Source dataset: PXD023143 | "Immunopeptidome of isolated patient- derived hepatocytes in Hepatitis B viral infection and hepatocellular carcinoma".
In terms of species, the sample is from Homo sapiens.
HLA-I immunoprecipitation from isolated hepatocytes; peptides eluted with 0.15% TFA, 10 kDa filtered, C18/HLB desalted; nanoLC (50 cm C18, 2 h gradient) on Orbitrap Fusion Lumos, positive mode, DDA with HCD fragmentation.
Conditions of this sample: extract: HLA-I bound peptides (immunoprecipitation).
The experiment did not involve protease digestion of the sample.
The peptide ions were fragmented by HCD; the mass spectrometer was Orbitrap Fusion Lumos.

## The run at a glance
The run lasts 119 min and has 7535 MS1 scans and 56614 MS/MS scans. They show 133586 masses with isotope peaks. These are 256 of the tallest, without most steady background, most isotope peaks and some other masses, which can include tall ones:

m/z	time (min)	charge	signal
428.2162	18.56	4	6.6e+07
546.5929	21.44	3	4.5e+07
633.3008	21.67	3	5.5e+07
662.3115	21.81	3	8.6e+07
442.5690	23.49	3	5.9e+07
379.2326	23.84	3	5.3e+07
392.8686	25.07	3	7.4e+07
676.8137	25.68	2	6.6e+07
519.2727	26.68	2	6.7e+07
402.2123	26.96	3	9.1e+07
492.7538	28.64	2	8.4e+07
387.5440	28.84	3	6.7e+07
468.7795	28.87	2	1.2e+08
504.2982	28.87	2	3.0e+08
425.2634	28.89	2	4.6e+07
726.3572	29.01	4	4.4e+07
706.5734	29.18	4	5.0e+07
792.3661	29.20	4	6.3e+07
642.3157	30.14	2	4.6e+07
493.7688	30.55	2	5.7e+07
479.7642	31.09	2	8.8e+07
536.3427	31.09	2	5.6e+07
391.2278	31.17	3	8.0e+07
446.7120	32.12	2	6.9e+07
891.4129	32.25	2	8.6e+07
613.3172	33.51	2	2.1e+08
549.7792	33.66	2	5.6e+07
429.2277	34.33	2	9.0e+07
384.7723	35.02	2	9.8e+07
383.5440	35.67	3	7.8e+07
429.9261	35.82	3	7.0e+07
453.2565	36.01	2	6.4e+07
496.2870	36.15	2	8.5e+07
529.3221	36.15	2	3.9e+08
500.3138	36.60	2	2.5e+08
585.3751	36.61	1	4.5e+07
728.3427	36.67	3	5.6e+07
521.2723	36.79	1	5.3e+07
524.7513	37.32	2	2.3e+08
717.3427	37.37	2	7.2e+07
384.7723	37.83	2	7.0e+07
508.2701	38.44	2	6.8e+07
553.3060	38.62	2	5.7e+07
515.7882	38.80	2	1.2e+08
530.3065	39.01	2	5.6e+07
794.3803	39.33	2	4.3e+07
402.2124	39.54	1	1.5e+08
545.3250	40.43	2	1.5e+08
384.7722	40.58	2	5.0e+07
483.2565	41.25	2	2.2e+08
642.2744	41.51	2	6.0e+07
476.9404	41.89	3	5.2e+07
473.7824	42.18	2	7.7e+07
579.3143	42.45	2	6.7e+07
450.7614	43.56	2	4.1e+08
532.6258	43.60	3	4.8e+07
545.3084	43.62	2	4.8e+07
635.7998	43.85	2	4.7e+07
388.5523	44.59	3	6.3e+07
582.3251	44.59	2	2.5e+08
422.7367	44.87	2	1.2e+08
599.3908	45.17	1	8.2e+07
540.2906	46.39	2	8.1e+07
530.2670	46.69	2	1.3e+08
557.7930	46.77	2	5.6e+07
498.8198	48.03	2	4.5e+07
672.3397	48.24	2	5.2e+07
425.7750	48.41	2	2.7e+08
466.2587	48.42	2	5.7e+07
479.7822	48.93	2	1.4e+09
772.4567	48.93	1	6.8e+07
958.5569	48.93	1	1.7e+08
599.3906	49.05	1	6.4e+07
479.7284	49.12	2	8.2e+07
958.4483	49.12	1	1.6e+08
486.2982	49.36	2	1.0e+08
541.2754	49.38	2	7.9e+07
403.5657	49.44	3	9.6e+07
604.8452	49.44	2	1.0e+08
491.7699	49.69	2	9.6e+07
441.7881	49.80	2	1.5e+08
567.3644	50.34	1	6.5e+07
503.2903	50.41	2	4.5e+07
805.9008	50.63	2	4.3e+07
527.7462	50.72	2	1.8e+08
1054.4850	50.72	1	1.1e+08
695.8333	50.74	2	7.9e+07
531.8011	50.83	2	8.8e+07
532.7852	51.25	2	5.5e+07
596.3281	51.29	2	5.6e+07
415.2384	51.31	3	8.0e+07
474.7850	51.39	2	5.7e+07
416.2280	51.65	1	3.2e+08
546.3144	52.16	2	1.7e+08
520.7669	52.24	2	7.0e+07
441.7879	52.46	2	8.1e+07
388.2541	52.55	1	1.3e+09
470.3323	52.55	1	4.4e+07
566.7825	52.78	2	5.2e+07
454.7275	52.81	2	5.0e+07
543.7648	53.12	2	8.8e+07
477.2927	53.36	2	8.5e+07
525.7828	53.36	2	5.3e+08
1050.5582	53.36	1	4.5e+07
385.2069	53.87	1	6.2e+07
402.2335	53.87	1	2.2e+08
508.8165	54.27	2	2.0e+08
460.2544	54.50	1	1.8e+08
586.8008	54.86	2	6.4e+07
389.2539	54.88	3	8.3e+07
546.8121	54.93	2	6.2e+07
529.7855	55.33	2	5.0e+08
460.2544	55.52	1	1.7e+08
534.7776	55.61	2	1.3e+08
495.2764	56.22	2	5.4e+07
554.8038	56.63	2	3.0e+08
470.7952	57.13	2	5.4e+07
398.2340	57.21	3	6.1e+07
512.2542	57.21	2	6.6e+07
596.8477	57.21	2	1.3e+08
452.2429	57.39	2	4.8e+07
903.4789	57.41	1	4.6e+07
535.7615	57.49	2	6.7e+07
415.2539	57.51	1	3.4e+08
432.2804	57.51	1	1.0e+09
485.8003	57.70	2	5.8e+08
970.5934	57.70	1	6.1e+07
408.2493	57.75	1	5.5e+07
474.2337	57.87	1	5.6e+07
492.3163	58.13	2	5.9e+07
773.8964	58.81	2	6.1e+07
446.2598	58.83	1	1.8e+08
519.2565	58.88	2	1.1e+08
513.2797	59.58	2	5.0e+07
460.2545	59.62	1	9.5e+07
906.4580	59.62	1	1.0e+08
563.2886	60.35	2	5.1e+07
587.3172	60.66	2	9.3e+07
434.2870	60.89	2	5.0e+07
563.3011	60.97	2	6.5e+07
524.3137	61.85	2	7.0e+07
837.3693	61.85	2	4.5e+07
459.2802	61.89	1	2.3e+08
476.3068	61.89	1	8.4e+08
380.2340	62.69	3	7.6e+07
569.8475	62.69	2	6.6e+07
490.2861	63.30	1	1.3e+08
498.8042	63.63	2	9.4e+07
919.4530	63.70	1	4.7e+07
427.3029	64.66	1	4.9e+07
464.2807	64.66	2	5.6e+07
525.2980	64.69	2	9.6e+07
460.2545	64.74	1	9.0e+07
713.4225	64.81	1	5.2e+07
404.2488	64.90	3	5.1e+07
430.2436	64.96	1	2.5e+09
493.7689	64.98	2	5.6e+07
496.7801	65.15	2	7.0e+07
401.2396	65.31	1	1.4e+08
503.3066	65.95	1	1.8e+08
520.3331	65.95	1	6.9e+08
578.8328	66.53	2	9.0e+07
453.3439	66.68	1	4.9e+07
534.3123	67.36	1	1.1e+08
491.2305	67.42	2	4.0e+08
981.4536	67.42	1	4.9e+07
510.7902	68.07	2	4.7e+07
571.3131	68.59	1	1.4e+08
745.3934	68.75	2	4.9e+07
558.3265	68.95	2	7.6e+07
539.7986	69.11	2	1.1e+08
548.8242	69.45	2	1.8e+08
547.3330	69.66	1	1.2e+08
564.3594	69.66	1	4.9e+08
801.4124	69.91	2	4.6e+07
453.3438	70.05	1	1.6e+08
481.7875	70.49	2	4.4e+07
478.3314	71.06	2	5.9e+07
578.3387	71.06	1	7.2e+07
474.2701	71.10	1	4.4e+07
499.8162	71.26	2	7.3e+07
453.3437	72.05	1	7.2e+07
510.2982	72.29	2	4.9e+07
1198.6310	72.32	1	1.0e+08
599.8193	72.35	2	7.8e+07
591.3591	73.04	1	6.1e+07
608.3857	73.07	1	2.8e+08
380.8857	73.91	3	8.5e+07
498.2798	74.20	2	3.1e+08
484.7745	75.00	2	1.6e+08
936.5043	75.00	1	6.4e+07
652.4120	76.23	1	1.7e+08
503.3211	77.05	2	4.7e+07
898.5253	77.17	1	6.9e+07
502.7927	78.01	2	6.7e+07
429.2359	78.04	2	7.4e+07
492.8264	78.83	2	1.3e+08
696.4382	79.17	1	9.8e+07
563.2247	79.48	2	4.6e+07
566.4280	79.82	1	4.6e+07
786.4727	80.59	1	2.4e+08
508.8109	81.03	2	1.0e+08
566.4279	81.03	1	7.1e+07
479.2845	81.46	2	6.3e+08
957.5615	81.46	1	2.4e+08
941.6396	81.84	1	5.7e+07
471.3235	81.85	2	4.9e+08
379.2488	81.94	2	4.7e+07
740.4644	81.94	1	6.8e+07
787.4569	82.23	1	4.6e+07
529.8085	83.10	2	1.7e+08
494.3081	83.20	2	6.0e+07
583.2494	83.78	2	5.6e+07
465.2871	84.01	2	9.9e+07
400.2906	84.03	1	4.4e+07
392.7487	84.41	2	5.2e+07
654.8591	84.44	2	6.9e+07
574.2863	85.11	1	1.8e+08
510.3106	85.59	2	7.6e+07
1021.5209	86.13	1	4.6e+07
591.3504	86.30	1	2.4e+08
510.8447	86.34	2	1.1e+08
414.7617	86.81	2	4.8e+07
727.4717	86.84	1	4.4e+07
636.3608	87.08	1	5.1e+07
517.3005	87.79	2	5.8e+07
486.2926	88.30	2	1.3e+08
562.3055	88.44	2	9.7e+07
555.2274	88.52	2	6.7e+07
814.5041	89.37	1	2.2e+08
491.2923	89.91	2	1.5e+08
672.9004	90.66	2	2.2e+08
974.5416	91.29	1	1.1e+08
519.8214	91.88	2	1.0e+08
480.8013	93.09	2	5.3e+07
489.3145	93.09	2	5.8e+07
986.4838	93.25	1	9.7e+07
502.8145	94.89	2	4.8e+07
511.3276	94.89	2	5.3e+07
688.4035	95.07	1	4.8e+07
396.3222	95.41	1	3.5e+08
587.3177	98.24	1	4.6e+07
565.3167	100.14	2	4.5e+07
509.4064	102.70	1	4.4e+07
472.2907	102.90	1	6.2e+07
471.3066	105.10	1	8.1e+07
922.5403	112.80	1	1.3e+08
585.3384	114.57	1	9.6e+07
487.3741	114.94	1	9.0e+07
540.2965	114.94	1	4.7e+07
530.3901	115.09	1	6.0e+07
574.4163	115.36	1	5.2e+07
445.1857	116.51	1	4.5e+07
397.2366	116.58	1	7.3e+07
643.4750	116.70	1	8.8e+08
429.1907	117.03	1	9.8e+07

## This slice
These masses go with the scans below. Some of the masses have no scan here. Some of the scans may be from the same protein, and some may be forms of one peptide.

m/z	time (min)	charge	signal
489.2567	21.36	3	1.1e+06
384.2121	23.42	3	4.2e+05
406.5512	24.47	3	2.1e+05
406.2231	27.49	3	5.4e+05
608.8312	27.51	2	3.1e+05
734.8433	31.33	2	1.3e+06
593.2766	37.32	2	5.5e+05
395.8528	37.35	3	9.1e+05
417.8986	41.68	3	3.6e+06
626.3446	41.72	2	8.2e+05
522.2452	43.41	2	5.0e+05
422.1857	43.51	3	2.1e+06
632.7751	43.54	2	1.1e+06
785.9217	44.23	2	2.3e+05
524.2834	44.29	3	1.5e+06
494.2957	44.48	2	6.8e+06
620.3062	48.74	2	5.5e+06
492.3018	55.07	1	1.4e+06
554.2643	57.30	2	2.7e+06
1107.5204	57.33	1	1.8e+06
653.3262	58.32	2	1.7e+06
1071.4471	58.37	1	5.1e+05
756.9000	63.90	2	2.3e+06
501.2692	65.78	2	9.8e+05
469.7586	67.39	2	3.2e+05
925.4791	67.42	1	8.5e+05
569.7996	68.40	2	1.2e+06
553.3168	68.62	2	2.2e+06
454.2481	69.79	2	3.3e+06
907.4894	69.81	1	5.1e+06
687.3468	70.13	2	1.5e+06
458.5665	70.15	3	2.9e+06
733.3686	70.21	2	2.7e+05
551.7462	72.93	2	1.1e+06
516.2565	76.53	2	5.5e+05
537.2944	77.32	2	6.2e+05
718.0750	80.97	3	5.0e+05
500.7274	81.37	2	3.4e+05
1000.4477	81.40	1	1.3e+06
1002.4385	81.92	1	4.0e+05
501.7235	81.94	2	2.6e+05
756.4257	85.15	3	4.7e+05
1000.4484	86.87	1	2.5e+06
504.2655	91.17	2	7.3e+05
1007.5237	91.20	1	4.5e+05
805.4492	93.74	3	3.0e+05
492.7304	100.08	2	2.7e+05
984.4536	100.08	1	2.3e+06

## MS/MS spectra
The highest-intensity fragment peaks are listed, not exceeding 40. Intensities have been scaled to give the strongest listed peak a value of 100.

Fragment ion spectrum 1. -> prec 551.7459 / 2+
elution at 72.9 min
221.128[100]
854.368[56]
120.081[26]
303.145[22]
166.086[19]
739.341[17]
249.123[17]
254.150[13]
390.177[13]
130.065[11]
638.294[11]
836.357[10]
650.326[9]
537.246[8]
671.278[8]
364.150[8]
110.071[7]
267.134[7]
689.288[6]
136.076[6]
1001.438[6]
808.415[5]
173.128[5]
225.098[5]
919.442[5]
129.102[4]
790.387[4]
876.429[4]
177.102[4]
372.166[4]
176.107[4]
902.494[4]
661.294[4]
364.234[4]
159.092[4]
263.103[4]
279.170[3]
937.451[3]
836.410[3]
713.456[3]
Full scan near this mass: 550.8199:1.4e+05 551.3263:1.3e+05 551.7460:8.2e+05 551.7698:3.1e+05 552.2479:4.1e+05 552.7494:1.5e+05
Proposed sequence: TFDTTFSHF
Posterior probability: 0.99
Runners-up: none close
From: Nuclear receptor subfamily 1 group I member 2 (NR1I2, O75469)
Assigned peaks: 110.071 (imm(H)), 120.081 (imm(F)), 166.086 (y1), 221.128 (a2), 225.098 (internal SH), 249.123 (b2), 263.103 (internal FD), 303.145 (y2), 364.150 (b3), 372.166 (y3-H2O), 390.177 (y3), 537.246 (y4), 638.294 (y5), 739.341 (y6), 836.357 (y7-H2O), 854.368 (y7), 1001.438 (y8)

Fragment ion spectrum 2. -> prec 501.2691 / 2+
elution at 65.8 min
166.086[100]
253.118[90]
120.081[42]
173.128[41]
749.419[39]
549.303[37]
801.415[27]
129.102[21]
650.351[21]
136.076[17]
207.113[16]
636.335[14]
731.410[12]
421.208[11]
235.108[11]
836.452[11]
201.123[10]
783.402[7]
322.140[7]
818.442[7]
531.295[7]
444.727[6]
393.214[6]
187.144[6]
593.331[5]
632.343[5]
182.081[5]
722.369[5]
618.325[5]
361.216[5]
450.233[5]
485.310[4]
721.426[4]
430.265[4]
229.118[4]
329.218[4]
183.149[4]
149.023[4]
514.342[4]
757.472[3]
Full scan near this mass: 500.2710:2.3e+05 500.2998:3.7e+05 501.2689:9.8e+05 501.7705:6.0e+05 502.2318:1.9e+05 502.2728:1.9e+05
Proposed sequence: SLKTYGVSF
Posterior probability: 0.99
Runners-up: none close
From: Talin-1 (TLN1, Q9Y490)
Assigned peaks: 120.081 (imm(F)), 136.076 (imm(Y)), 166.086 (y1), 173.128 (a2), 201.123 (b2), 235.108 (y2-H2O), 253.118 (y2), 322.140 (internal TYG), 329.218 (b3), 393.214 (internal KTY), 421.208 (internal TYGV), 430.265 (b4), 450.233 (internal KTYG), 593.331 (b5), 632.343 (b6-H2O), 650.351 (b6), 721.426 (a7), 731.410 (b7-H2O), 749.419 (b7), 783.402 (y7-H2O), 801.415 (y7), 818.442 (b8-H2O), 836.452 (b8)

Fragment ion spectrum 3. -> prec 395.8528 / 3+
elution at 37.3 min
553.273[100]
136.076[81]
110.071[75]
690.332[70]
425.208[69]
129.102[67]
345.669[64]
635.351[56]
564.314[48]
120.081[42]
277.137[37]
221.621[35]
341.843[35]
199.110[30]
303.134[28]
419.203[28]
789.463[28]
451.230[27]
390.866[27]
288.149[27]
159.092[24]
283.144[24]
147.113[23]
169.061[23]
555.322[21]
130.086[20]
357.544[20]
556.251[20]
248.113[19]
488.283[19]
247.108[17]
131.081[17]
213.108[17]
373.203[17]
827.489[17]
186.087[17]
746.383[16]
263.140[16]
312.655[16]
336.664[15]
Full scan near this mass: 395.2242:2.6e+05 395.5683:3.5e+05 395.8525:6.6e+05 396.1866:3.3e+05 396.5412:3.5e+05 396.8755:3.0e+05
Proposed sequence: GQYFHSRQY
Posterior probability: 0.99
Runners-up: none close
From: Flavin-containing monooxygenase 1 (FMO1, Q01740) (or a close relative)
Assigned peaks: 110.071 (imm(H)), 120.081 (imm(F)), 136.076 (imm(Y)), 169.061 (b2-NH3), 186.087 (b2), 277.137 (y4++), 336.664 (y5-H2O++), 345.669 (y5++), 419.203 (y6++), 553.273 (y4), 556.251 (y8-NH3++), 690.332 (y5)

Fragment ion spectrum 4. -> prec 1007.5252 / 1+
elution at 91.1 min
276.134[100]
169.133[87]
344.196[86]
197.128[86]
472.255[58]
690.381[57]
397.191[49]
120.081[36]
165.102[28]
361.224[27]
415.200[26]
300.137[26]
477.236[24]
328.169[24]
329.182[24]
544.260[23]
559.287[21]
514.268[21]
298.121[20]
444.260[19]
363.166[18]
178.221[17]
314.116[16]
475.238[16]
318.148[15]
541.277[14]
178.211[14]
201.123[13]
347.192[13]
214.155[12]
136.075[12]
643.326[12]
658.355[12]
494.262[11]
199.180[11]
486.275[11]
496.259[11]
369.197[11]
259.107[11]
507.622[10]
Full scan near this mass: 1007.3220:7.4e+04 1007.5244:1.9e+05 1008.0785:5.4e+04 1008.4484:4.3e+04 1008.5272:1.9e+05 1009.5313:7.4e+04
Proposed sequence: VSMPVFQSL
Posterior probability: 0.95
Runners-up: none close
From: ER degradation-enhancing alpha-mannosidase-like protein 2 (EDEM2, Q9BV94)
Assigned peaks: 120.081 (imm(F)), 201.123 (y2-H2O), 318.148 (b3), 328.169 (internal MPV), 329.182 (y3-H2O), 344.196 (internal PVF), 347.192 (y3), 363.166 (internal FQS), 397.191 (b4-H2O), 415.200 (b4), 472.255 (internal PVFQ), 475.238 (internal MPVF), 477.236 (y4-NH3), 486.275 (a5), 494.262 (y4), 496.259 (b5-H2O), 514.268 (b5), 559.287 (internal PVFQS), 643.326 (b6-H2O), 690.381 (y6)

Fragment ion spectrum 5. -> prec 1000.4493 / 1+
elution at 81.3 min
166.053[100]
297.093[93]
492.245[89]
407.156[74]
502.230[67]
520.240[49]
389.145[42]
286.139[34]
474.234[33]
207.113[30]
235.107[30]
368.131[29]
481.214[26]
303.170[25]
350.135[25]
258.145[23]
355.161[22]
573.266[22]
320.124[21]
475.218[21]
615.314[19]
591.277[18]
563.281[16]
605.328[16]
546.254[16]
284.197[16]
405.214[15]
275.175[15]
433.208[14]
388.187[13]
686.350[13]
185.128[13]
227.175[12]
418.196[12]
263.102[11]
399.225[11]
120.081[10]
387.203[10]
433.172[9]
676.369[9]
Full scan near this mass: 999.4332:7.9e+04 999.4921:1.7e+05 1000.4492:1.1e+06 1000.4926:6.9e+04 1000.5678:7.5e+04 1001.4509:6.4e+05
Proposed sequence: SFDGIIAMM(ox)
Posterior probability: 0.90
Runners-up: SFDGIIAM(ox)M (prob. 0.10)
From: Transcription elongation factor SPT4 (SUPT4H1, P63272)
Assigned peaks (first sequence): 120.081 (imm(F)), 166.053 (y1), 185.128 (internal IA), 207.113 (a2), 227.175 (internal II), 235.107 (b2), 263.102 (internal FD), 284.197 (internal GII), 286.139 (internal DGI), 297.093 (y2), 320.124 (internal FDG), 350.135 (b3), 368.131 (y3), 389.145 (b4-H2O), 399.225 (internal DGII), 407.156 (b4), 433.208 (internal FDGI), 481.214 (y4), 492.245 (a5), 502.230 (b5-H2O), 520.240 (b5), 615.314 (b6-H2O), 686.350 (b7-H2O)

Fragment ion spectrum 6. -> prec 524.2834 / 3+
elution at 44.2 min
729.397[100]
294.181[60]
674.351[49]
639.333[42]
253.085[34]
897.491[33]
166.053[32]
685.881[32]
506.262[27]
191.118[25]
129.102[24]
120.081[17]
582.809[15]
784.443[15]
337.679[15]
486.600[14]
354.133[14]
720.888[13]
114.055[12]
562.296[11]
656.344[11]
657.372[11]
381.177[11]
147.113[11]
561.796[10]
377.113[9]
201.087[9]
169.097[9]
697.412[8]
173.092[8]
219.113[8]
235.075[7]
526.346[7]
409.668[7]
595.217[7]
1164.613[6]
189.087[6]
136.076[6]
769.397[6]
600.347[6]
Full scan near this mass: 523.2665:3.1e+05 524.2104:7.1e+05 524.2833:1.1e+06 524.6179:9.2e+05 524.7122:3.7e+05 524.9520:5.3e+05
Proposed sequence: (ac)-ASGNARIGKPAPDFK
Posterior probability: 0.99
Runners-up: none close
From: Peroxiredoxin-2 (PRDX2, P32119)
Assigned peaks: 114.055 (b1), 120.081 (imm(F)), 129.102 (y1-H2O), 147.113 (y1), 169.097 (internal PA), 173.092 (a2), 201.087 (b2), 294.181 (y2), 337.679 (y6++), 381.177 (internal PAPD), 486.600 (y14+++), 506.262 (y4), 600.347 (y11++), 639.333 (b13++), 656.344 (y6-H2O), 657.372 (y12++), 674.351 (y6), 685.881 (y13++), 720.888 (y14-NH3++), 729.397 (y14++), 769.397 (b8), 784.443 (y7-H2O), 897.491 (b9)

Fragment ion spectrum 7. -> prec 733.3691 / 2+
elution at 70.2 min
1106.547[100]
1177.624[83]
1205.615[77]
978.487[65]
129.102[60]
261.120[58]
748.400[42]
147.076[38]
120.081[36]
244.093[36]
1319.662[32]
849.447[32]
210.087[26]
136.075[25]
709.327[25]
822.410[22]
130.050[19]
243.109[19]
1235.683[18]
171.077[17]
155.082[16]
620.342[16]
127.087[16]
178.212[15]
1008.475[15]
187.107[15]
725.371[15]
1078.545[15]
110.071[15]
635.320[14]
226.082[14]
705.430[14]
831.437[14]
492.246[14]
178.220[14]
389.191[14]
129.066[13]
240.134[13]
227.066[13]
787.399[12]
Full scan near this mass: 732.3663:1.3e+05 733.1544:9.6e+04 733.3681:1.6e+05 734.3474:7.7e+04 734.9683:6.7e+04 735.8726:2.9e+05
Proposed sequence: DIRSYLTEQVNQ
Posterior probability: 0.99
Runners-up: none close
From: Phosphoenolpyruvate carboxykinase [GTP], mitochondrial (PCK2, Q16822)
Assigned peaks: 129.066 (y1-H2O), 130.050 (y1-NH3), 136.075 (imm(Y)), 147.076 (y1), 243.109 (y2-H2O), 244.093 (y2-NH3), 261.120 (y2), 635.320 (b5), 748.400 (b6), 849.447 (b7), 978.487 (b8), 1106.547 (b9), 1177.624 (a10), 1205.615 (b10), 1319.662 (b11)

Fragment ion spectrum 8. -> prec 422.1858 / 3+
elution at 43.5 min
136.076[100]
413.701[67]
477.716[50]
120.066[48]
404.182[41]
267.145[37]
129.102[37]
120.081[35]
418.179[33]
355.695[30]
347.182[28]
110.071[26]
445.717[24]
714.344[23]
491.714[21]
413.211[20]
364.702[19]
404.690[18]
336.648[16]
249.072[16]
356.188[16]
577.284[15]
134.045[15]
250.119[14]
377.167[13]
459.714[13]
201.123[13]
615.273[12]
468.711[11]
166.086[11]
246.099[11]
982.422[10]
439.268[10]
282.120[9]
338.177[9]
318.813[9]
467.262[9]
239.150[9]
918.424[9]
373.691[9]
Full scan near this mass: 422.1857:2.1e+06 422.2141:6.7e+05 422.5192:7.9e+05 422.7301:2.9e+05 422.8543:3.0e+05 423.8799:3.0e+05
Proposed sequence: GSHSM(ox)RYFYT
Posterior probability: 0.99
Runners-up: none close
From: HLA class I histocompatibility antigen, B alpha chain (HLA-B, P01889)
Assigned peaks: 110.071 (imm(H)), 120.066 (y1), 120.081 (imm(F)), 136.076 (imm(Y)), 282.120 (b3), 336.648 (b6++), 418.179 (b7++), 491.714 (b8++), 918.424 (b8-CH4SO), 982.422 (b8)

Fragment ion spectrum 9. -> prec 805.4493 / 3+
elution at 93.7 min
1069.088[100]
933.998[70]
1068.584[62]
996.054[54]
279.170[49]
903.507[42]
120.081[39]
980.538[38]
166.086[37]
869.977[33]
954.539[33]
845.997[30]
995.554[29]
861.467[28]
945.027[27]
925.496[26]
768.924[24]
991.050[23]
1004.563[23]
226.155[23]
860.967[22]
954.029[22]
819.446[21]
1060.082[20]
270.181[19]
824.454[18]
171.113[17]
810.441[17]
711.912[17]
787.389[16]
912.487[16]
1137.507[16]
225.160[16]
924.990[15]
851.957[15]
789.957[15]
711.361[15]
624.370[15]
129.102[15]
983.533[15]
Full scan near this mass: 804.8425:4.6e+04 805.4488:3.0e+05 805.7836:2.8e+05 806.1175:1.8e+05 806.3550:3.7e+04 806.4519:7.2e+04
Proposed sequence: GLVPKEGALDLSGLRAIDTTQLF
Posterior probability: 0.90
Runners-up: none close
From: Phosphoenolpyruvate carboxykinase [GTP], mitochondrial (PCK2, Q16822)
Assigned peaks: 120.081 (imm(F)), 166.086 (y1), 171.113 (b2), 226.155 (internal PK), 270.181 (b3), 279.170 (y2), 624.370 (b6), 845.997 (b17++), 903.507 (b18++), 945.027 (b19-H2O++), 954.029 (b19++), 954.539 (b19++ 13C), 980.538 (b10), 995.554 (b20-H2O++), 996.054 (b20-H2O++ 13C), 1004.563 (b20++), 1060.082 (b21-NH3++), 1068.584 (b21++), 1069.088 (b21++ 13C)

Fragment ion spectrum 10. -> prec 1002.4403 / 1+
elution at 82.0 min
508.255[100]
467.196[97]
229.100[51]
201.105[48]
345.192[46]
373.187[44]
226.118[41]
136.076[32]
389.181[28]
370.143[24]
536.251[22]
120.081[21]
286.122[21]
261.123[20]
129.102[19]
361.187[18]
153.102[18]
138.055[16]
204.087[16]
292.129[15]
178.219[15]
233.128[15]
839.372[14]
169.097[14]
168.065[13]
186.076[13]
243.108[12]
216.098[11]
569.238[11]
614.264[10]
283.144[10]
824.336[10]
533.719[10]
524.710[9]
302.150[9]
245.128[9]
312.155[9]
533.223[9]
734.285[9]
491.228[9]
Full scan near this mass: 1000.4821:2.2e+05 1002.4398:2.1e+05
Proposed sequence: YPAGFPMGY
Posterior probability: 0.99
Runners-up: none close
From: Myelin-associated neurite-outgrowth inhibitor (FAM168B, A1KXE4)
Assigned peaks: 120.081 (imm(F)), 136.076 (imm(Y)), 226.118 (internal PAG), 233.128 (a2), 261.123 (b2), 286.122 (internal PMG), 302.150 (internal GFP), 361.187 (a4), 370.143 (y3), 373.187 (internal PAGF), 389.181 (b4), 467.196 (y4), 508.255 (a5), 536.251 (b5), 614.264 (y5), 839.372 (y8)

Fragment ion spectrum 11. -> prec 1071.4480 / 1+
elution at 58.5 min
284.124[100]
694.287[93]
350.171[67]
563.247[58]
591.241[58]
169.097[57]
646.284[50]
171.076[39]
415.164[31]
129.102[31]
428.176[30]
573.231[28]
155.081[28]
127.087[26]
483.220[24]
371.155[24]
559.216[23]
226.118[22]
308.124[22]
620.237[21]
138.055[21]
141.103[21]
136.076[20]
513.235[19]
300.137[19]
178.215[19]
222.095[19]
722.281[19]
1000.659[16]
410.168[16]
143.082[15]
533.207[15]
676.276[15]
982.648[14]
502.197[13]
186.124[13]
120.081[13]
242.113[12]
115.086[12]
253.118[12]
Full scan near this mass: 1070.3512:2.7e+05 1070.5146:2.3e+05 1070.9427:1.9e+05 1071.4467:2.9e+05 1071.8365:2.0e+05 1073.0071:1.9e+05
Proposed sequence: MPADSGYPAY
Posterior probability: 0.99
Runners-up: none close
From: V-type proton ATPase catalytic subunit A (ATP6V1A, P38606)
Assigned peaks: 136.076 (imm(Y)), 253.118 (y2), 300.137 (b3), 350.171 (y3), 415.164 (b4), 502.197 (b5), 513.235 (y4), 559.216 (b6), 694.287 (a7), 722.281 (b7)

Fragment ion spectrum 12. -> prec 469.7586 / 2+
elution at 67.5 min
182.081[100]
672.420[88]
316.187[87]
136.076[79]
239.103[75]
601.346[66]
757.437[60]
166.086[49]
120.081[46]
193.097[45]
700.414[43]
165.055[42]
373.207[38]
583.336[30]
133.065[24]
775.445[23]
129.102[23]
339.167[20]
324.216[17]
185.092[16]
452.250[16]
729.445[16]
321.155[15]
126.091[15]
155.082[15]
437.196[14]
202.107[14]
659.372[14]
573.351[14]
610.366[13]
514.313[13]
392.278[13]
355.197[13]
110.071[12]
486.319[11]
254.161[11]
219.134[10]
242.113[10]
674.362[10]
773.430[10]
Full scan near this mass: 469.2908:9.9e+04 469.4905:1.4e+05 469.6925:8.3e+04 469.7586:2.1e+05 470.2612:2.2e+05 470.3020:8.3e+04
Proposed sequence: PRFISVGY
Posterior probability: 0.90
Runners-up: none close
From: HLA class I histocompatibility antigen, B alpha chain (HLA-B, P01889) (or a close relative)
Assigned peaks: 120.081 (imm(F)), 136.076 (imm(Y)), 182.081 (y1), 239.103 (y2), 254.161 (b2), 486.319 (a4), 514.313 (b4), 573.351 (a5), 583.336 (b5-H2O), 601.346 (b5), 672.420 (a6), 700.414 (b6), 729.445 (a7), 757.437 (b7)

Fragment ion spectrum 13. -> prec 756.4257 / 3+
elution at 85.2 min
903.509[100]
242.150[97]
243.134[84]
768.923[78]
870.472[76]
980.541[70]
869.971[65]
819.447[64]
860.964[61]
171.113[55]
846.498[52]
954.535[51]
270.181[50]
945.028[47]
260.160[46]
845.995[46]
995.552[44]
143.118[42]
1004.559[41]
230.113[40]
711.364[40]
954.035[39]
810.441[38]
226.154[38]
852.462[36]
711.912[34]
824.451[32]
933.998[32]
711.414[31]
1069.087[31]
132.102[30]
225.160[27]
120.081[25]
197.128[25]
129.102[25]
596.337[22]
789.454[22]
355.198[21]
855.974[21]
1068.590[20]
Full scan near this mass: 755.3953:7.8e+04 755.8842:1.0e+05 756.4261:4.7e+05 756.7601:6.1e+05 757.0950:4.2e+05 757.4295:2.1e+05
Against scan 9, this peptide measures about 147.07 Da lighter. Shared peaks include scan 9's b2, b3, b10, b17++, b18++, b19++, b20++ and b21++. Shifted by that mass: that scan's y2 to 132.102 (y1 here).
Proposed sequence: GLVPKEGALDLSGLRAIDTTQL
Posterior probability: 0.90
Runners-up: none close
From: Phosphoenolpyruvate carboxykinase [GTP], mitochondrial (PCK2, Q16822)
Assigned peaks: 132.102 (y1), 143.118 (a2), 171.113 (b2), 197.128 (internal VP), 226.154 (internal PK), 230.113 (internal TQ), 242.150 (y2-H2O), 243.134 (y2-NH3), 260.160 (y2), 270.181 (b3), 355.198 (internal PKE), 596.337 (internal PKEGAL), 789.454 (b16++), 845.995 (b17++), 846.498 (b17++ 13C), 903.509 (b18++), 945.028 (b19-H2O++), 954.035 (b19++), 954.535 (b19++ 13C), 980.541 (b10), 995.552 (b20-H2O++), 1004.559 (b20++), 1068.590 (b21++), 1069.087 (b21++ 13C)

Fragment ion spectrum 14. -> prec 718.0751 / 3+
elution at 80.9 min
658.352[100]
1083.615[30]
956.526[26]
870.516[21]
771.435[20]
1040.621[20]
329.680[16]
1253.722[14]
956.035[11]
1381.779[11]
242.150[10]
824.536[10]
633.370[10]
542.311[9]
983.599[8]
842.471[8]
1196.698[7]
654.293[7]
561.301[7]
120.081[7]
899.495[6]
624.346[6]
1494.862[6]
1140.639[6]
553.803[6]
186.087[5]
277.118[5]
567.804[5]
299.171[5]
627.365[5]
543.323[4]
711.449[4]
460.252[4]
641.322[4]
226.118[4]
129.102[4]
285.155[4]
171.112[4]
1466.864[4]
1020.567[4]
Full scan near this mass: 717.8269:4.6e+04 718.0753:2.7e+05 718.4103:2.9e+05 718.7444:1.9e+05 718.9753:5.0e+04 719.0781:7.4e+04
Proposed sequence: IQTLRVLSGDLGQLPTGIRD
Posterior probability: 0.99
Runners-up: none close
From: Phosphoenolpyruvate carboxykinase [GTP], mitochondrial (PCK2, Q16822)
Assigned peaks: 171.112 (internal LG), 186.087 (internal GQ), 242.150 (b2), 299.171 (internal LGQ), 329.680 (y6++), 460.252 (y4), 542.311 (b10++), 561.301 (y5), 627.365 (b12++), 641.322 (y6-NH3), 658.352 (y6), 711.449 (b6), 771.435 (y7), 824.536 (b7), 899.495 (y8), 956.035 (y18++), 1083.615 (b10), 1196.698 (b11), 1253.722 (b12), 1381.779 (b13), 1466.864 (a14), 1494.862 (b14)

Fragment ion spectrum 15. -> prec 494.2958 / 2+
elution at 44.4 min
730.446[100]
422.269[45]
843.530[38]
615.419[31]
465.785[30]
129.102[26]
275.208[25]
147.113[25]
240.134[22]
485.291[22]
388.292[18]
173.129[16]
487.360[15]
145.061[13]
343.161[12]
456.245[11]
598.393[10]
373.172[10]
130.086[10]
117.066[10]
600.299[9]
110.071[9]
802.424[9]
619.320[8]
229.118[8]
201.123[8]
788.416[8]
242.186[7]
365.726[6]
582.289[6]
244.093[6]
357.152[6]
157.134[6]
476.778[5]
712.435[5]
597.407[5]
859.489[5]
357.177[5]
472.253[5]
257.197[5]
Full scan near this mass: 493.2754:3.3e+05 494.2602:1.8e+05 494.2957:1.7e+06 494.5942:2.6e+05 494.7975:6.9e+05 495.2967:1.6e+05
Proposed sequence: GSLDQVLKK
Posterior probability: 0.99
Runners-up: none close
From: Dual specificity mitogen-activated protein kinase kinase 1 (MAP2K1, Q02750)
Assigned peaks: 117.066 (a2), 129.102 (y1-H2O), 130.086 (y1-NH3), 145.061 (b2), 147.113 (y1), 173.129 (internal SL-CO), 201.123 (internal SL), 229.118 (internal LD), 240.134 (b3-H2O), 242.186 (internal LK), 244.093 (internal DQ), 257.197 (y2-H2O), 275.208 (y2), 343.161 (internal DQV), 357.177 (internal LDQ), 365.726 (y6++), 373.172 (b4), 388.292 (y3), 422.269 (y7++), 456.245 (internal LDQV), 465.785 (y8++), 485.291 (p-H2O++), 487.360 (y4), 582.289 (b6-H2O), 598.393 (y5-NH3), 600.299 (b6), 615.419 (y5), 712.435 (y6-H2O), 730.446 (y6), 843.530 (y7)

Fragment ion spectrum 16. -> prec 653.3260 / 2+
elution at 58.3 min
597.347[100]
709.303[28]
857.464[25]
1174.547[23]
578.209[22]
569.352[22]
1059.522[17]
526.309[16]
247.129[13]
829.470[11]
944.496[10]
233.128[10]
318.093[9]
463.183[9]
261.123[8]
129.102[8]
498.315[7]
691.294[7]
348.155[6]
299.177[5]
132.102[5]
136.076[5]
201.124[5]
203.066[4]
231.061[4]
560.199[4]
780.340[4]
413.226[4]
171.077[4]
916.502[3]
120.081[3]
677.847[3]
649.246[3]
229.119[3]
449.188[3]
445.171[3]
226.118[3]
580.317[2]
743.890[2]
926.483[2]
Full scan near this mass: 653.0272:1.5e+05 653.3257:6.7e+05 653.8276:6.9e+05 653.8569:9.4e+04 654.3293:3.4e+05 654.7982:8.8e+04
Proposed sequence: RQQLAPYSDDL
Posterior probability: 0.99
Runners-up: none close
From: Apolipoprotein A-I (APOA1, P15497, Bos taurus), a common contaminant
Assigned peaks: 132.102 (y1), 136.076 (imm(Y)), 203.066 (internal SD), 229.119 (y2-H2O), 231.061 (internal DD), 233.128 (internal PY-CO), 247.129 (y2), 261.123 (internal PY), 299.177 (b5++), 318.093 (internal SDD), 348.155 (internal PYS), 413.226 (b3), 449.188 (y4), 463.183 (internal PYSD), 498.315 (a4), 526.309 (b4), 569.352 (a5), 578.209 (internal PYSDD), 580.317 (b5-NH3), 597.347 (b5), 691.294 (y6-H2O), 709.303 (y6), 780.340 (y7), 829.470 (a7), 857.464 (b7), 916.502 (a8), 926.483 (b8-H2O), 944.496 (b8), 1059.522 (b9), 1174.547 (b10)

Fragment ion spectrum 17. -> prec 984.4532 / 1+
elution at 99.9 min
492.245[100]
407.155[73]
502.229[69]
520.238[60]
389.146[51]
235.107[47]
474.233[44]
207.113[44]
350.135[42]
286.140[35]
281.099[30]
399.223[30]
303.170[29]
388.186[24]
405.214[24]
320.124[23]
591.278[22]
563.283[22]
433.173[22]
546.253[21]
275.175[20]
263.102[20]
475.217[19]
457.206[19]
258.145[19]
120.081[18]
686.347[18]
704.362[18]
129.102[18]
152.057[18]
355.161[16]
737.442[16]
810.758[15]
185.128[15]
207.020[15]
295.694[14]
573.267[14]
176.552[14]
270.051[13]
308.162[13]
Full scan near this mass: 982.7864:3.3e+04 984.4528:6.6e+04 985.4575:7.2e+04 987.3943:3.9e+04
Against scan 5, this peptide measures about 16.00 Da lighter. Recurring here: scan 5's b2, b3, b4 and b5. Shifted by that mass: scan 5's y2 to 281.099.
Proposed sequence: SFDGIIAMM
Posterior probability: 0.95
Runners-up: SFDGIAIMM (prob. 0.05)
From: Transcription elongation factor SPT4 (SUPT4H1, P63272)
Assigned peaks (first sequence): 120.081 (imm(F)), 185.128 (internal IA), 207.113 (a2), 235.107 (b2), 263.102 (internal FD), 281.099 (y2), 286.140 (internal DGI), 320.124 (internal FDG), 350.135 (b3), 389.146 (b4-H2O), 399.223 (internal DGII), 407.155 (b4), 492.245 (a5), 502.229 (b5-H2O), 520.238 (b5), 686.347 (b7-H2O), 704.362 (b7)

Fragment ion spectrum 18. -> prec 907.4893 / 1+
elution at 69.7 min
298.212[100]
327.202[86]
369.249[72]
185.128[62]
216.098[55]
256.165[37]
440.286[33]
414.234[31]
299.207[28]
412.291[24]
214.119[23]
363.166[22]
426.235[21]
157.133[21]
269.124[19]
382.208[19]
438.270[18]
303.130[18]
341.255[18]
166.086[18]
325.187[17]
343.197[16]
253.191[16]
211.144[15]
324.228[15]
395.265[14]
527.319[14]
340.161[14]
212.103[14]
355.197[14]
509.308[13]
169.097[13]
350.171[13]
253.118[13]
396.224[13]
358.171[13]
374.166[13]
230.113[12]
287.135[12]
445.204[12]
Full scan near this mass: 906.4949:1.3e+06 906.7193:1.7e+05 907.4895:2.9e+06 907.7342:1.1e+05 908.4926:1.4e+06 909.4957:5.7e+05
Proposed sequence: ALIAASQSF
Posterior probability: 0.99
Runners-up: none close
From: Talin-1 (TLN1, Q9Y490)
Assigned peaks: 157.133 (a2), 166.086 (y1), 185.128 (b2), 212.103 (internal AAS-H2O), 230.113 (internal AAS), 253.118 (y2), 256.165 (internal IAA), 269.124 (internal ASQ-H2O), 287.135 (internal ASQ), 298.212 (b3), 303.130 (internal SQS), 341.255 (a4), 343.197 (internal IAAS), 358.171 (internal AASQ), 363.166 (y3-H2O), 369.249 (b4), 374.166 (internal ASQS), 412.291 (a5), 440.286 (b5), 509.308 (b6-H2O), 527.319 (b6)

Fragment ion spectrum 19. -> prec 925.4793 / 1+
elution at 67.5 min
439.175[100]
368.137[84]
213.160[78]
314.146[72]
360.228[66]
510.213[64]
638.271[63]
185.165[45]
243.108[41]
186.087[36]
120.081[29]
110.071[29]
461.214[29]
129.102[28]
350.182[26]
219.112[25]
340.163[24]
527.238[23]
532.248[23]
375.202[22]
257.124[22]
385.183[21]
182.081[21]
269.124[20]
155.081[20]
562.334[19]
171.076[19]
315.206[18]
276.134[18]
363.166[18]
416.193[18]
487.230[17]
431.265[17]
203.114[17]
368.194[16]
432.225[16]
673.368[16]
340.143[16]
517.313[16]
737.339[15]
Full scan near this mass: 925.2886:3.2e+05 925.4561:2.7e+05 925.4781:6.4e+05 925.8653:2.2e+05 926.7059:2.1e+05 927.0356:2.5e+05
Proposed sequence: VIFAGGQAY
Posterior probability: 0.99
Runners-up: none close
From: Poly(rC)-binding protein 3 (PCBP3, P57721)
Assigned peaks: 120.081 (imm(F)), 182.081 (y1), 185.165 (a2), 186.087 (internal AGG), 213.160 (b2), 243.108 (internal GGQ), 257.124 (internal GQA), 276.134 (internal FAG), 314.146 (internal AGGQ), 360.228 (b3), 363.166 (y3-H2O), 431.265 (b4), 673.368 (b7)

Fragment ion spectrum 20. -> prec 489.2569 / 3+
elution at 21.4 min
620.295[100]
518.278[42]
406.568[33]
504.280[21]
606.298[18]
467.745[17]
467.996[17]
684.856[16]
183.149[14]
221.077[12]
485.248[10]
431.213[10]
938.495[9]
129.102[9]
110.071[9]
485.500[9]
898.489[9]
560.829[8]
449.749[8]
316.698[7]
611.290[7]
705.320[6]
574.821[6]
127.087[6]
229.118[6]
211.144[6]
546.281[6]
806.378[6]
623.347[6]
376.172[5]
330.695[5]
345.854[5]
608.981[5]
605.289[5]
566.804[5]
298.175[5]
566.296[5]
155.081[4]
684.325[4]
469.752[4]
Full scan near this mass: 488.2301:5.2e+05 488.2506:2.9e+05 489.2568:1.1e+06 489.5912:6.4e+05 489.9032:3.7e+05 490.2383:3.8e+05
Proposed sequence: PPKTHVTHHPISD
Posterior probability: 0.50
Runners-up: PPKTHVTHHPLSD (prob. 0.50)
From: HLA class I histocompatibility antigen, B alpha chain (HLA-B, P01889) (or a close relative)
Assigned peaks (first sequence): 110.071 (imm(H)), 221.077 (y2), 298.175 (internal PIS), 330.695 (b6++), 376.172 (internal THH), 431.213 (y4), 449.749 (b8++), 518.278 (b9++), 566.804 (b10++), 623.347 (b11++), 684.856 (y12++), 806.378 (y7), 898.489 (b8)

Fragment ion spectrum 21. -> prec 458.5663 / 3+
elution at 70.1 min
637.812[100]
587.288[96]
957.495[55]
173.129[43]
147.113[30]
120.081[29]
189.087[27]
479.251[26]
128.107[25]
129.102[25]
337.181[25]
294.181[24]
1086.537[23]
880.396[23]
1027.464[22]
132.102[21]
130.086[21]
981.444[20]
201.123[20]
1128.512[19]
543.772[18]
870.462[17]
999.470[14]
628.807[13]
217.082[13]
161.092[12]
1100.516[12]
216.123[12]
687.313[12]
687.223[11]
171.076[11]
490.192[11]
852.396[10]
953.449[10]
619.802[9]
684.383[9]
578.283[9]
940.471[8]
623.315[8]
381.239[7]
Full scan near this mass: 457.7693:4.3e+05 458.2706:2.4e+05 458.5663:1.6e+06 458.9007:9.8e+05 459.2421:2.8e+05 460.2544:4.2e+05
Proposed sequence: VTSESWRSFFK
Posterior probability: 0.99
Runners-up: none close
From: Serum amyloid A-4 protein (SAA4, P35542)
Assigned peaks: 120.081 (imm(F)), 129.102 (y1-H2O), 130.086 (y1-NH3), 147.113 (y1), 161.092 (internal TS-CO), 171.076 (internal TS-H2O), 173.129 (a2), 189.087 (internal TS), 201.123 (b2), 217.082 (internal SE), 294.181 (y2), 479.251 (y7++), 490.192 (internal SESW), 543.772 (y8++), 578.283 (y9-H2O++), 587.288 (y9++), 628.807 (y10-H2O++), 637.812 (y10++), 684.383 (y5), 870.462 (y6), 940.471 (y7-NH3), 957.495 (y7), 1086.537 (y8)

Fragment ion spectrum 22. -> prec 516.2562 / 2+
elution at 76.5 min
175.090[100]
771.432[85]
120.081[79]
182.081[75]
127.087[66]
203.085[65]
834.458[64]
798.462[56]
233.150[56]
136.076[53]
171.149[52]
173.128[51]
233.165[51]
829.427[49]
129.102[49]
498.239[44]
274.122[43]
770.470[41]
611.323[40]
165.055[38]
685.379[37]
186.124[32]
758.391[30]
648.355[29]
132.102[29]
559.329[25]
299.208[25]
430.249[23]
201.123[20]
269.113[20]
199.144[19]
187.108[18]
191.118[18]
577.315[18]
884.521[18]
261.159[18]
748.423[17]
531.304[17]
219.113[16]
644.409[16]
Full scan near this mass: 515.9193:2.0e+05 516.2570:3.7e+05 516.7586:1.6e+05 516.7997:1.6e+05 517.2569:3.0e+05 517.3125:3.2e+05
Proposed sequence: AMAFLGKMY
Posterior probability: 0.95
Runners-up: none close
From: Protein sel-1 homolog 1 (SEL1L, Q9UBV2) (or a close relative)
Assigned peaks: 120.081 (imm(F)), 136.076 (imm(Y)), 175.090 (a2), 182.081 (y1), 203.085 (b2), 274.122 (b3), 299.208 (internal LGK), 430.249 (internal LGKM), 498.239 (y4), 611.323 (y5), 758.391 (y6), 829.427 (y7)

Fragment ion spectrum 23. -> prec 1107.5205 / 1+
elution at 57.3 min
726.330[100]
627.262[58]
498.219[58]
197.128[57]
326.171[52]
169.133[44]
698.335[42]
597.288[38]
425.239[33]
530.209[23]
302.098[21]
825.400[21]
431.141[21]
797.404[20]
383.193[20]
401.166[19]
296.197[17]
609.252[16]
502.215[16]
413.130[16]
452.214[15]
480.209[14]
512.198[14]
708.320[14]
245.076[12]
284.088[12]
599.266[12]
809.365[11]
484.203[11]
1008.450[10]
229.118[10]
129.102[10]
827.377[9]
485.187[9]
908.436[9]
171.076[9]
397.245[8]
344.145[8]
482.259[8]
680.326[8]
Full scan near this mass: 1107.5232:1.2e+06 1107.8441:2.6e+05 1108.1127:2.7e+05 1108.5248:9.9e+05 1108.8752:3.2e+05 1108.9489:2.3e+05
Proposed sequence: VPVEGDEVTY
Posterior probability: 0.99
Runners-up: none close
From: Calcium-regulated heat-stable protein 1 (CARHSP1, Q9Y2V2) (or a close relative)
Assigned peaks: 169.133 (a2), 197.128 (b2), 284.088 (internal EGD-H2O), 296.197 (b3), 302.098 (internal EGD), 326.171 (internal PVE), 344.145 (internal DEV), 383.193 (internal PVEG), 397.245 (a4), 401.166 (internal VEGD), 425.239 (b4), 431.141 (internal EGDE), 482.259 (b5), 498.219 (internal PVEGD), 597.288 (b6), 627.262 (internal PVEGDE), 698.335 (a7), 708.320 (b7-H2O), 726.330 (b7), 797.404 (a8), 825.400 (b8), 908.436 (b9-H2O), 1008.450 (y9)

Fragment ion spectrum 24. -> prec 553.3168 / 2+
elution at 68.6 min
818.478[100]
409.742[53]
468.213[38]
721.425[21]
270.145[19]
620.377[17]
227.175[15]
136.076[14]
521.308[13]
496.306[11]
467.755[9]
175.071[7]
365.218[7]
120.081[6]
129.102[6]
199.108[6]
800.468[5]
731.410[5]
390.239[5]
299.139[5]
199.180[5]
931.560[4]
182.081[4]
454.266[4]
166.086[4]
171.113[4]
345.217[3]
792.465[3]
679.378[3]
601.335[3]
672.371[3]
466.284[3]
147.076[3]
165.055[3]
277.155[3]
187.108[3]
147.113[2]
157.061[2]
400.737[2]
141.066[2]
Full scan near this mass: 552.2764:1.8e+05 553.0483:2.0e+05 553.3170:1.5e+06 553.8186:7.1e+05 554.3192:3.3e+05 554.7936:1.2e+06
Proposed sequence: SSLPTVGVFAK
Posterior probability: 0.99
Runners-up: none close
From: Apoptosis-inducing factor 1, mitochondrial (AIFM1, O95831)
Assigned peaks: 120.081 (imm(F)), 129.102 (y1-H2O), 147.076 (a2), 147.113 (y1), 157.061 (b2-H2O), 171.113 (internal PT-CO), 175.071 (b2), 199.108 (internal PT), 270.145 (b3-H2O), 365.218 (y3), 400.737 (y8-H2O++), 409.742 (y8++), 454.266 (internal PTVGV), 466.284 (y9++), 521.308 (y5), 601.335 (internal PTVGVF), 620.377 (y6), 721.425 (y7), 800.468 (y8-H2O), 818.478 (y8), 931.560 (y9)

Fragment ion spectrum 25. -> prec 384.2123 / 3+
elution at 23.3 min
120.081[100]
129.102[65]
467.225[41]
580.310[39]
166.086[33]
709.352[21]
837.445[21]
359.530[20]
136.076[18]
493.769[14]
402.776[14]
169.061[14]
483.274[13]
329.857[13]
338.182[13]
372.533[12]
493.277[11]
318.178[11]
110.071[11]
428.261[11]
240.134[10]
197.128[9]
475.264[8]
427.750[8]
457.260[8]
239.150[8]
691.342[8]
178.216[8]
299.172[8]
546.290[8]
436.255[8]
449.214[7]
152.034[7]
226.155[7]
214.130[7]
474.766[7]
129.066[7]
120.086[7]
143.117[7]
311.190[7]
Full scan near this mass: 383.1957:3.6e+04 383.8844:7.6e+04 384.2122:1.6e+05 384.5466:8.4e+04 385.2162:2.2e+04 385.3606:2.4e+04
Proposed sequence: GQKKELERY
Posterior probability: 0.99
Runners-up: none close
From: ATP-dependent translocase ABCB1 (ABCB1, P08183)
Assigned peaks: 136.076 (imm(Y)), 169.061 (b2-NH3), 338.182 (y2), 449.214 (y3-H2O), 467.225 (y3), 474.766 (y7-NH3++), 483.274 (y7++), 580.310 (y4), 691.342 (y5-H2O), 709.352 (y5), 837.445 (y6)

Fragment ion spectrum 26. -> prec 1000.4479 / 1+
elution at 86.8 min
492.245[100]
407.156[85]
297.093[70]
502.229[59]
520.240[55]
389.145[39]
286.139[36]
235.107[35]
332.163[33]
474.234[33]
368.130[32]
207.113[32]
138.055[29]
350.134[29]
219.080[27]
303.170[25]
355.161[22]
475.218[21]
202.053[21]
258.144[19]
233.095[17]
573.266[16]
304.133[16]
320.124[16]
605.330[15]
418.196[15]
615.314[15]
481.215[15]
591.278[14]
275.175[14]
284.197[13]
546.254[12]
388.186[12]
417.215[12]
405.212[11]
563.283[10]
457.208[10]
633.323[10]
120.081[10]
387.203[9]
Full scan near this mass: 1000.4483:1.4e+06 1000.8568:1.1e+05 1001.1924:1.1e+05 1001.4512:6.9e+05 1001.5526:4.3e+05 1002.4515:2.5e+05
The same precursor as scan 5, but 6 min later. A modification may sit on another residue here, which would move the fragments between the two sites. The peaks in common include that scan's b2, b3, b4, b5, y2, y3 and y4.
Proposed sequence: SFDGIIAM(ox)M
Posterior probability: 0.65
Runners-up: SFDGIIAMM(ox) (prob. 0.35)
From: Transcription elongation factor SPT4 (SUPT4H1, P63272)
Assigned peaks (first sequence): 120.081 (imm(F)), 207.113 (a2), 219.080 (internal AM(ox)), 233.095 (y2-CH4SO), 235.107 (b2), 284.197 (internal GII), 286.139 (internal DGI), 297.093 (y2), 304.133 (y3-CH4SO), 320.124 (internal FDG), 332.163 (internal IAM(ox)), 350.134 (b3), 368.130 (y3), 389.145 (b4-H2O), 407.156 (b4), 417.215 (y4-CH4SO), 481.215 (y4), 492.245 (a5), 502.229 (b5-H2O), 520.240 (b5), 605.330 (a6), 615.314 (b6-H2O), 633.323 (b6)

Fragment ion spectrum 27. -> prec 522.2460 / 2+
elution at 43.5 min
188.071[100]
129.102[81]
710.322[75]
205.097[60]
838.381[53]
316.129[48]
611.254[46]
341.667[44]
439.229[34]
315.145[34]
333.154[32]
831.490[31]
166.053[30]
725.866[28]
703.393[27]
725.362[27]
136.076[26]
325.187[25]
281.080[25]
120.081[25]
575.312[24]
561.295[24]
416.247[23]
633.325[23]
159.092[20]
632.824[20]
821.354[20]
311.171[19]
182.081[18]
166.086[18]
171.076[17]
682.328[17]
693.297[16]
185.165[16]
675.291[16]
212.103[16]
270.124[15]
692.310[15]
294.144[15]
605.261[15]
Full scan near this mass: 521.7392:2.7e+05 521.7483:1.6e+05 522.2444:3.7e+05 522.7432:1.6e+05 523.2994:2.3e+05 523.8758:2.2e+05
Proposed sequence: NPVQPINDM(ox)
Posterior probability: 0.90
Runners-up: none close
From: Talin-1 (TLN1, Q9Y490)
Assigned peaks: 166.053 (y1), 212.103 (b2), 281.080 (y2), 294.144 (b3-NH3), 311.171 (b3), 439.229 (b4), 605.261 (y5)

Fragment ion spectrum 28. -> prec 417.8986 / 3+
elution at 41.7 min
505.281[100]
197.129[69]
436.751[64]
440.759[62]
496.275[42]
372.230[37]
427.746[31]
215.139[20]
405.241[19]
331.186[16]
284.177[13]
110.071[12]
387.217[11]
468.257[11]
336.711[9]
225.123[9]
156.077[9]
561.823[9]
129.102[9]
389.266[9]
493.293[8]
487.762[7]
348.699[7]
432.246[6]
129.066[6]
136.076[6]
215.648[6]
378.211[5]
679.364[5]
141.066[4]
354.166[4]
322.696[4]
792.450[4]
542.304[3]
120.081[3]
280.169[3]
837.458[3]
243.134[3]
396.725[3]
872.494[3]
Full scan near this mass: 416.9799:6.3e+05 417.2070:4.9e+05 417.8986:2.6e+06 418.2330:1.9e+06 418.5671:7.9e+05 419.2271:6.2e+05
Proposed sequence: ELEALERRVH
Posterior probability: 0.99
Runners-up: none close
From: Phosphoenolpyruvate carboxykinase [GTP], mitochondrial (PCK2, Q16822)
Assigned peaks: 110.071 (imm(H)), 156.077 (y1), 215.139 (a2), 225.123 (b2-H2O), 243.134 (b2), 284.177 (y4++), 348.699 (y5++), 354.166 (b3-H2O), 396.725 (y6-NH3++), 405.241 (y6++), 432.246 (y7-NH3++), 440.759 (y7++), 496.275 (y8-H2O++), 505.281 (y8++), 561.823 (y9++), 679.364 (y5-NH3), 792.450 (y6-NH3)

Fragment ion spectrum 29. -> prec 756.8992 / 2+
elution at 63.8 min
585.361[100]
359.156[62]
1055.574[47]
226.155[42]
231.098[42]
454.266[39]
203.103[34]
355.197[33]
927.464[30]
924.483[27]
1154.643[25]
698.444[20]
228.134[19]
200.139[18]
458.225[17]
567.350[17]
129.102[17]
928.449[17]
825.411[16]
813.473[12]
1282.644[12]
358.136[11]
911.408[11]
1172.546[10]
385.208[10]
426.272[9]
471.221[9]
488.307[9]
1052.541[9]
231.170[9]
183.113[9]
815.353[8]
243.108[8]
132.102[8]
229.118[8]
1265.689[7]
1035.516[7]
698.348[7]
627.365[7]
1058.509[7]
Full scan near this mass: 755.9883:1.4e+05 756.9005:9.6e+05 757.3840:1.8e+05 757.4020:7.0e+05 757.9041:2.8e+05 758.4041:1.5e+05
Proposed sequence: TEQVNQDLPKEVL
Posterior probability: 0.99
Runners-up: none close
From: Phosphoenolpyruvate carboxykinase [GTP], mitochondrial (PCK2, Q16822)
Assigned peaks: 132.102 (y1), 200.139 (internal QV-CO), 203.103 (a2), 226.155 (internal PK), 228.134 (internal QV), 229.118 (internal DL), 231.098 (b2), 231.170 (y2), 243.108 (internal NQ), 355.197 (internal PKE), 358.136 (internal NQD), 359.156 (b3), 454.266 (internal DLPK), 458.225 (b4), 471.221 (internal EQVN), 488.307 (y4), 567.350 (y5-H2O), 585.361 (y5), 698.444 (y6), 813.473 (y7), 815.353 (b7), 911.408 (b8-NH3), 1055.574 (y9), 1154.643 (y10)

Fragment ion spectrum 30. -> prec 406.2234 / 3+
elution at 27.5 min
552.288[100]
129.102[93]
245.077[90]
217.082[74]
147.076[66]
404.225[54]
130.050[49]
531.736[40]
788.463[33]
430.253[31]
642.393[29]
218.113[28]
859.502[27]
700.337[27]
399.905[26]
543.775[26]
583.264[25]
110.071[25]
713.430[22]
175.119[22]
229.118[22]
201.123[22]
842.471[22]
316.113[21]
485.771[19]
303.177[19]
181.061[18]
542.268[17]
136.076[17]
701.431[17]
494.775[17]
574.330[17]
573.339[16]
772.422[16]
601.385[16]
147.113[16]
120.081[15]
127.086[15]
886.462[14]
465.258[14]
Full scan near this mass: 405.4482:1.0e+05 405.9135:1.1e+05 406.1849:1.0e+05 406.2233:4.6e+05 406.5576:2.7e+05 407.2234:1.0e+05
Proposed sequence: IDEASKKLNAQ
Posterior probability: 0.99
Runners-up: none close
From: Apolipoprotein A-I (APOA1, P15497, Bos taurus), a common contaminant
Assigned peaks: 130.050 (y1-NH3), 147.076 (y1), 201.123 (a2), 217.082 (internal DE-CO), 218.113 (y2), 229.118 (b2), 245.077 (internal DE), 316.113 (internal DEA), 430.253 (y8++), 485.771 (y9-H2O++), 494.775 (y9++), 543.775 (y10-NH3++), 552.288 (y10++), 573.339 (y5), 701.431 (y6), 772.422 (b7), 788.463 (y7), 842.471 (y8-NH3), 859.502 (y8)

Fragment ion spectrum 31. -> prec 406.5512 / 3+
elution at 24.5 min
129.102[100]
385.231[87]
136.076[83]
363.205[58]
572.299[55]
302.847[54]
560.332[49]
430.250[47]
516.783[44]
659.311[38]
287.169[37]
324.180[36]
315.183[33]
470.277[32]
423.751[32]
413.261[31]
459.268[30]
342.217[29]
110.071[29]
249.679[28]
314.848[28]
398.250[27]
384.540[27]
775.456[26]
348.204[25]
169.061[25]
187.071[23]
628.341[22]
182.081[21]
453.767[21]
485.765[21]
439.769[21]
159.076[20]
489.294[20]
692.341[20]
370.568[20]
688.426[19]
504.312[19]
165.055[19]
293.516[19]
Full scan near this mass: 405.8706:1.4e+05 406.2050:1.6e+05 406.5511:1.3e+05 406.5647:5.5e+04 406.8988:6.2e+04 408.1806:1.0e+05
Proposed sequence: GQDAASKAWRK
Posterior probability: 0.99
Runners-up: none close
From: Talin-1 (TLN1, Q9Y490)
Assigned peaks: 129.102 (y1-H2O), 169.061 (b2-NH3), 287.169 (internal ASK), 423.751 (y7++), 459.268 (y8++), 489.294 (y3), 516.783 (y9++), 560.332 (y4), 572.299 (y10-NH3++), 688.426 (y5), 775.456 (y6)

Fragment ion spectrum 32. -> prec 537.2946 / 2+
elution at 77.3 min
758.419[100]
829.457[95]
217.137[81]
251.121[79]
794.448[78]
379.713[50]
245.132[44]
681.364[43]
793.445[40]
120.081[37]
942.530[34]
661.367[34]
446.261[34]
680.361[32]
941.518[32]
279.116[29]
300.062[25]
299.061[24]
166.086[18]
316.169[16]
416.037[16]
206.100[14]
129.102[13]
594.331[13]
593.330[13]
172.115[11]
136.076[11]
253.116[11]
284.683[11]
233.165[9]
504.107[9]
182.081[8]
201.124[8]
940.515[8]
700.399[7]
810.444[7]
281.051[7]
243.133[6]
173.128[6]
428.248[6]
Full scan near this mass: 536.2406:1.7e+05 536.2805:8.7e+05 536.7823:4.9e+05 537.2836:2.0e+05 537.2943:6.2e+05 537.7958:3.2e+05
Proposed sequence: MLAPPRELF
Posterior probability: 0.99
Runners-up: none close
From: CCR4-NOT transcription complex subunit 11 (CNOT11, Q9UKZ1)
Assigned peaks: 120.081 (imm(F)), 166.086 (y1), 217.137 (a2), 243.133 (internal EL), 245.132 (b2), 316.169 (b3), 379.713 (y6++), 661.367 (y5), 758.419 (y6), 829.457 (y7)

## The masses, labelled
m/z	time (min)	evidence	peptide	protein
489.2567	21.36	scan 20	PPKTHVTHHPISD (I or L uncertain)	HLA-B (or a close relative)
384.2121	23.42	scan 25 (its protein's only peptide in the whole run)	GQKKELERY	ABCB1 (rests on one peptide)
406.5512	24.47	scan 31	GQDAASKAWRK	TLN1
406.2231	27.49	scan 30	IDEASKKLNAQ	APOA1 of Bos taurus, a contaminant
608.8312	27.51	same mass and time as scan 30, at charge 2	IDEASKKLNAQ	APOA1 of Bos taurus, a contaminant
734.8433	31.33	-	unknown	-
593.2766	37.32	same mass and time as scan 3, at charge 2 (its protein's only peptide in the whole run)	GQYFHSRQY	FMO1 (or a close relative) (rests on one peptide)
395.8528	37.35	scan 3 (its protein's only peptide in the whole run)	GQYFHSRQY	FMO1 (or a close relative) (rests on one peptide)
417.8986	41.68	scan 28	ELEALERRVH	PCK2
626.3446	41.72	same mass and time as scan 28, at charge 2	ELEALERRVH	PCK2
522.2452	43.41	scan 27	NPVQPINDM(ox)	TLN1
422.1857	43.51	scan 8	GSHSM(ox)RYFYT	HLA-B
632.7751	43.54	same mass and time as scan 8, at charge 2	GSHSM(ox)RYFYT	HLA-B
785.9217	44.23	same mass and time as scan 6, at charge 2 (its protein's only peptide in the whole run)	(ac)-ASGNARIGKPAPDFK	PRDX2 (rests on one peptide)
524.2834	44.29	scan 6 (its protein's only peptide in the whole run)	(ac)-ASGNARIGKPAPDFK	PRDX2 (rests on one peptide)
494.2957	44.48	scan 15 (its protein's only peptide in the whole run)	GSLDQVLKK	MAP2K1 (rests on one peptide)
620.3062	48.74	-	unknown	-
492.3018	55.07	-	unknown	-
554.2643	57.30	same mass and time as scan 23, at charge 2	VPVEGDEVTY	CARHSP1 (or a close relative)
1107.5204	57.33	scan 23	VPVEGDEVTY	CARHSP1 (or a close relative)
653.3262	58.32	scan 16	RQQLAPYSDDL	APOA1 of Bos taurus, a contaminant
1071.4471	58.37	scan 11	MPADSGYPAY	ATP6V1A
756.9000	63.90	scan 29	TEQVNQDLPKEVL	PCK2
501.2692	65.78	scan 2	SLKTYGVSF	TLN1
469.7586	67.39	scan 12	PRFISVGY	HLA-B (or a close relative)
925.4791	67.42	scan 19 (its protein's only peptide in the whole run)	VIFAGGQAY	PCBP3 (rests on one peptide)
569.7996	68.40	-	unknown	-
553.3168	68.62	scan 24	SSLPTVGVFAK	AIFM1
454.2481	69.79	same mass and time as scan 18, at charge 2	ALIAASQSF	TLN1
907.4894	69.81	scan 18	ALIAASQSF	TLN1
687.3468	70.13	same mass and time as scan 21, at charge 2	VTSESWRSFFK	SAA4
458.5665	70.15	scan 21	VTSESWRSFFK	SAA4
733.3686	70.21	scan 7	DIRSYLTEQVNQ	PCK2
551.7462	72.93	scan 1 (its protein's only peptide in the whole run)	TFDTTFSHF	NR1I2 (rests on one peptide)
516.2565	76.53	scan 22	AMAFLGKMY	SEL1L (or a close relative)
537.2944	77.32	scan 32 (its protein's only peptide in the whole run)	MLAPPRELF	CNOT11 (rests on one peptide)
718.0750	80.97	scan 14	IQTLRVLSGDLGQLPTGIRD	PCK2
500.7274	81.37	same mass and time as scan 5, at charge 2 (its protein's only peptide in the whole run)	SFDGIIAMM(ox) (site uncertain)	SUPT4H1 (rests on one peptide)
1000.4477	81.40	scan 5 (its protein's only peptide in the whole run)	SFDGIIAMM(ox) (site uncertain)	SUPT4H1 (rests on one peptide)
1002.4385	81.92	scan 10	YPAGFPMGY	FAM168B
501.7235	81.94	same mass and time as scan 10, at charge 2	YPAGFPMGY	FAM168B
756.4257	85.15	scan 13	GLVPKEGALDLSGLRAIDTTQL	PCK2
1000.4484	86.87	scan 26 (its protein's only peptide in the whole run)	SFDGIIAM(ox)M (site uncertain)	SUPT4H1 (rests on one peptide)
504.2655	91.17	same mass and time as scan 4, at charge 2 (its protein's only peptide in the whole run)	VSMPVFQSL	EDEM2 (rests on one peptide)
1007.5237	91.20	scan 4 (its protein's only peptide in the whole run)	VSMPVFQSL	EDEM2 (rests on one peptide)
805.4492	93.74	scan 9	GLVPKEGALDLSGLRAIDTTQLF	PCK2
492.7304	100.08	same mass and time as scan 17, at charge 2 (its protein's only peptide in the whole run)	SFDGIIAMM	SUPT4H1 (rests on one peptide)
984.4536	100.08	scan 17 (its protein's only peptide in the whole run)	SFDGIIAMM	SUPT4H1 (rests on one peptide)

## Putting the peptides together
- Scans 2, 18, 27 and 31: 4 peptides of Talin-1 (TLN1, Q9Y490). These scans cover residues 304-312, 523-533, 985-993 and 1379-1387 of its 2541 residues.
- Scans 7, 9, 13, 14, 28 and 29: 6 peptides of Phosphoenolpyruvate carboxykinase [GTP], mitochondrial (PCK2, Q16822). These scans cover residues 27-46, 574-596, 609-627 and 629-638 of its 640 residues.
- Scans 8, 12 and 20: 3 peptides of HLA class I histocompatibility antigen, B alpha chain (HLA-B, P01889). These scans cover residues 25-34, 44-51 and 208-220 of its 362 residues. 2 of the peptides could also come from a close relative.
- Scans 16 and 30: 2 peptides of Apolipoprotein A-I (APOA1, P15497, Bos taurus), a common contaminant. These scans cover residues 183-193 and 255-265 of its 265 residues.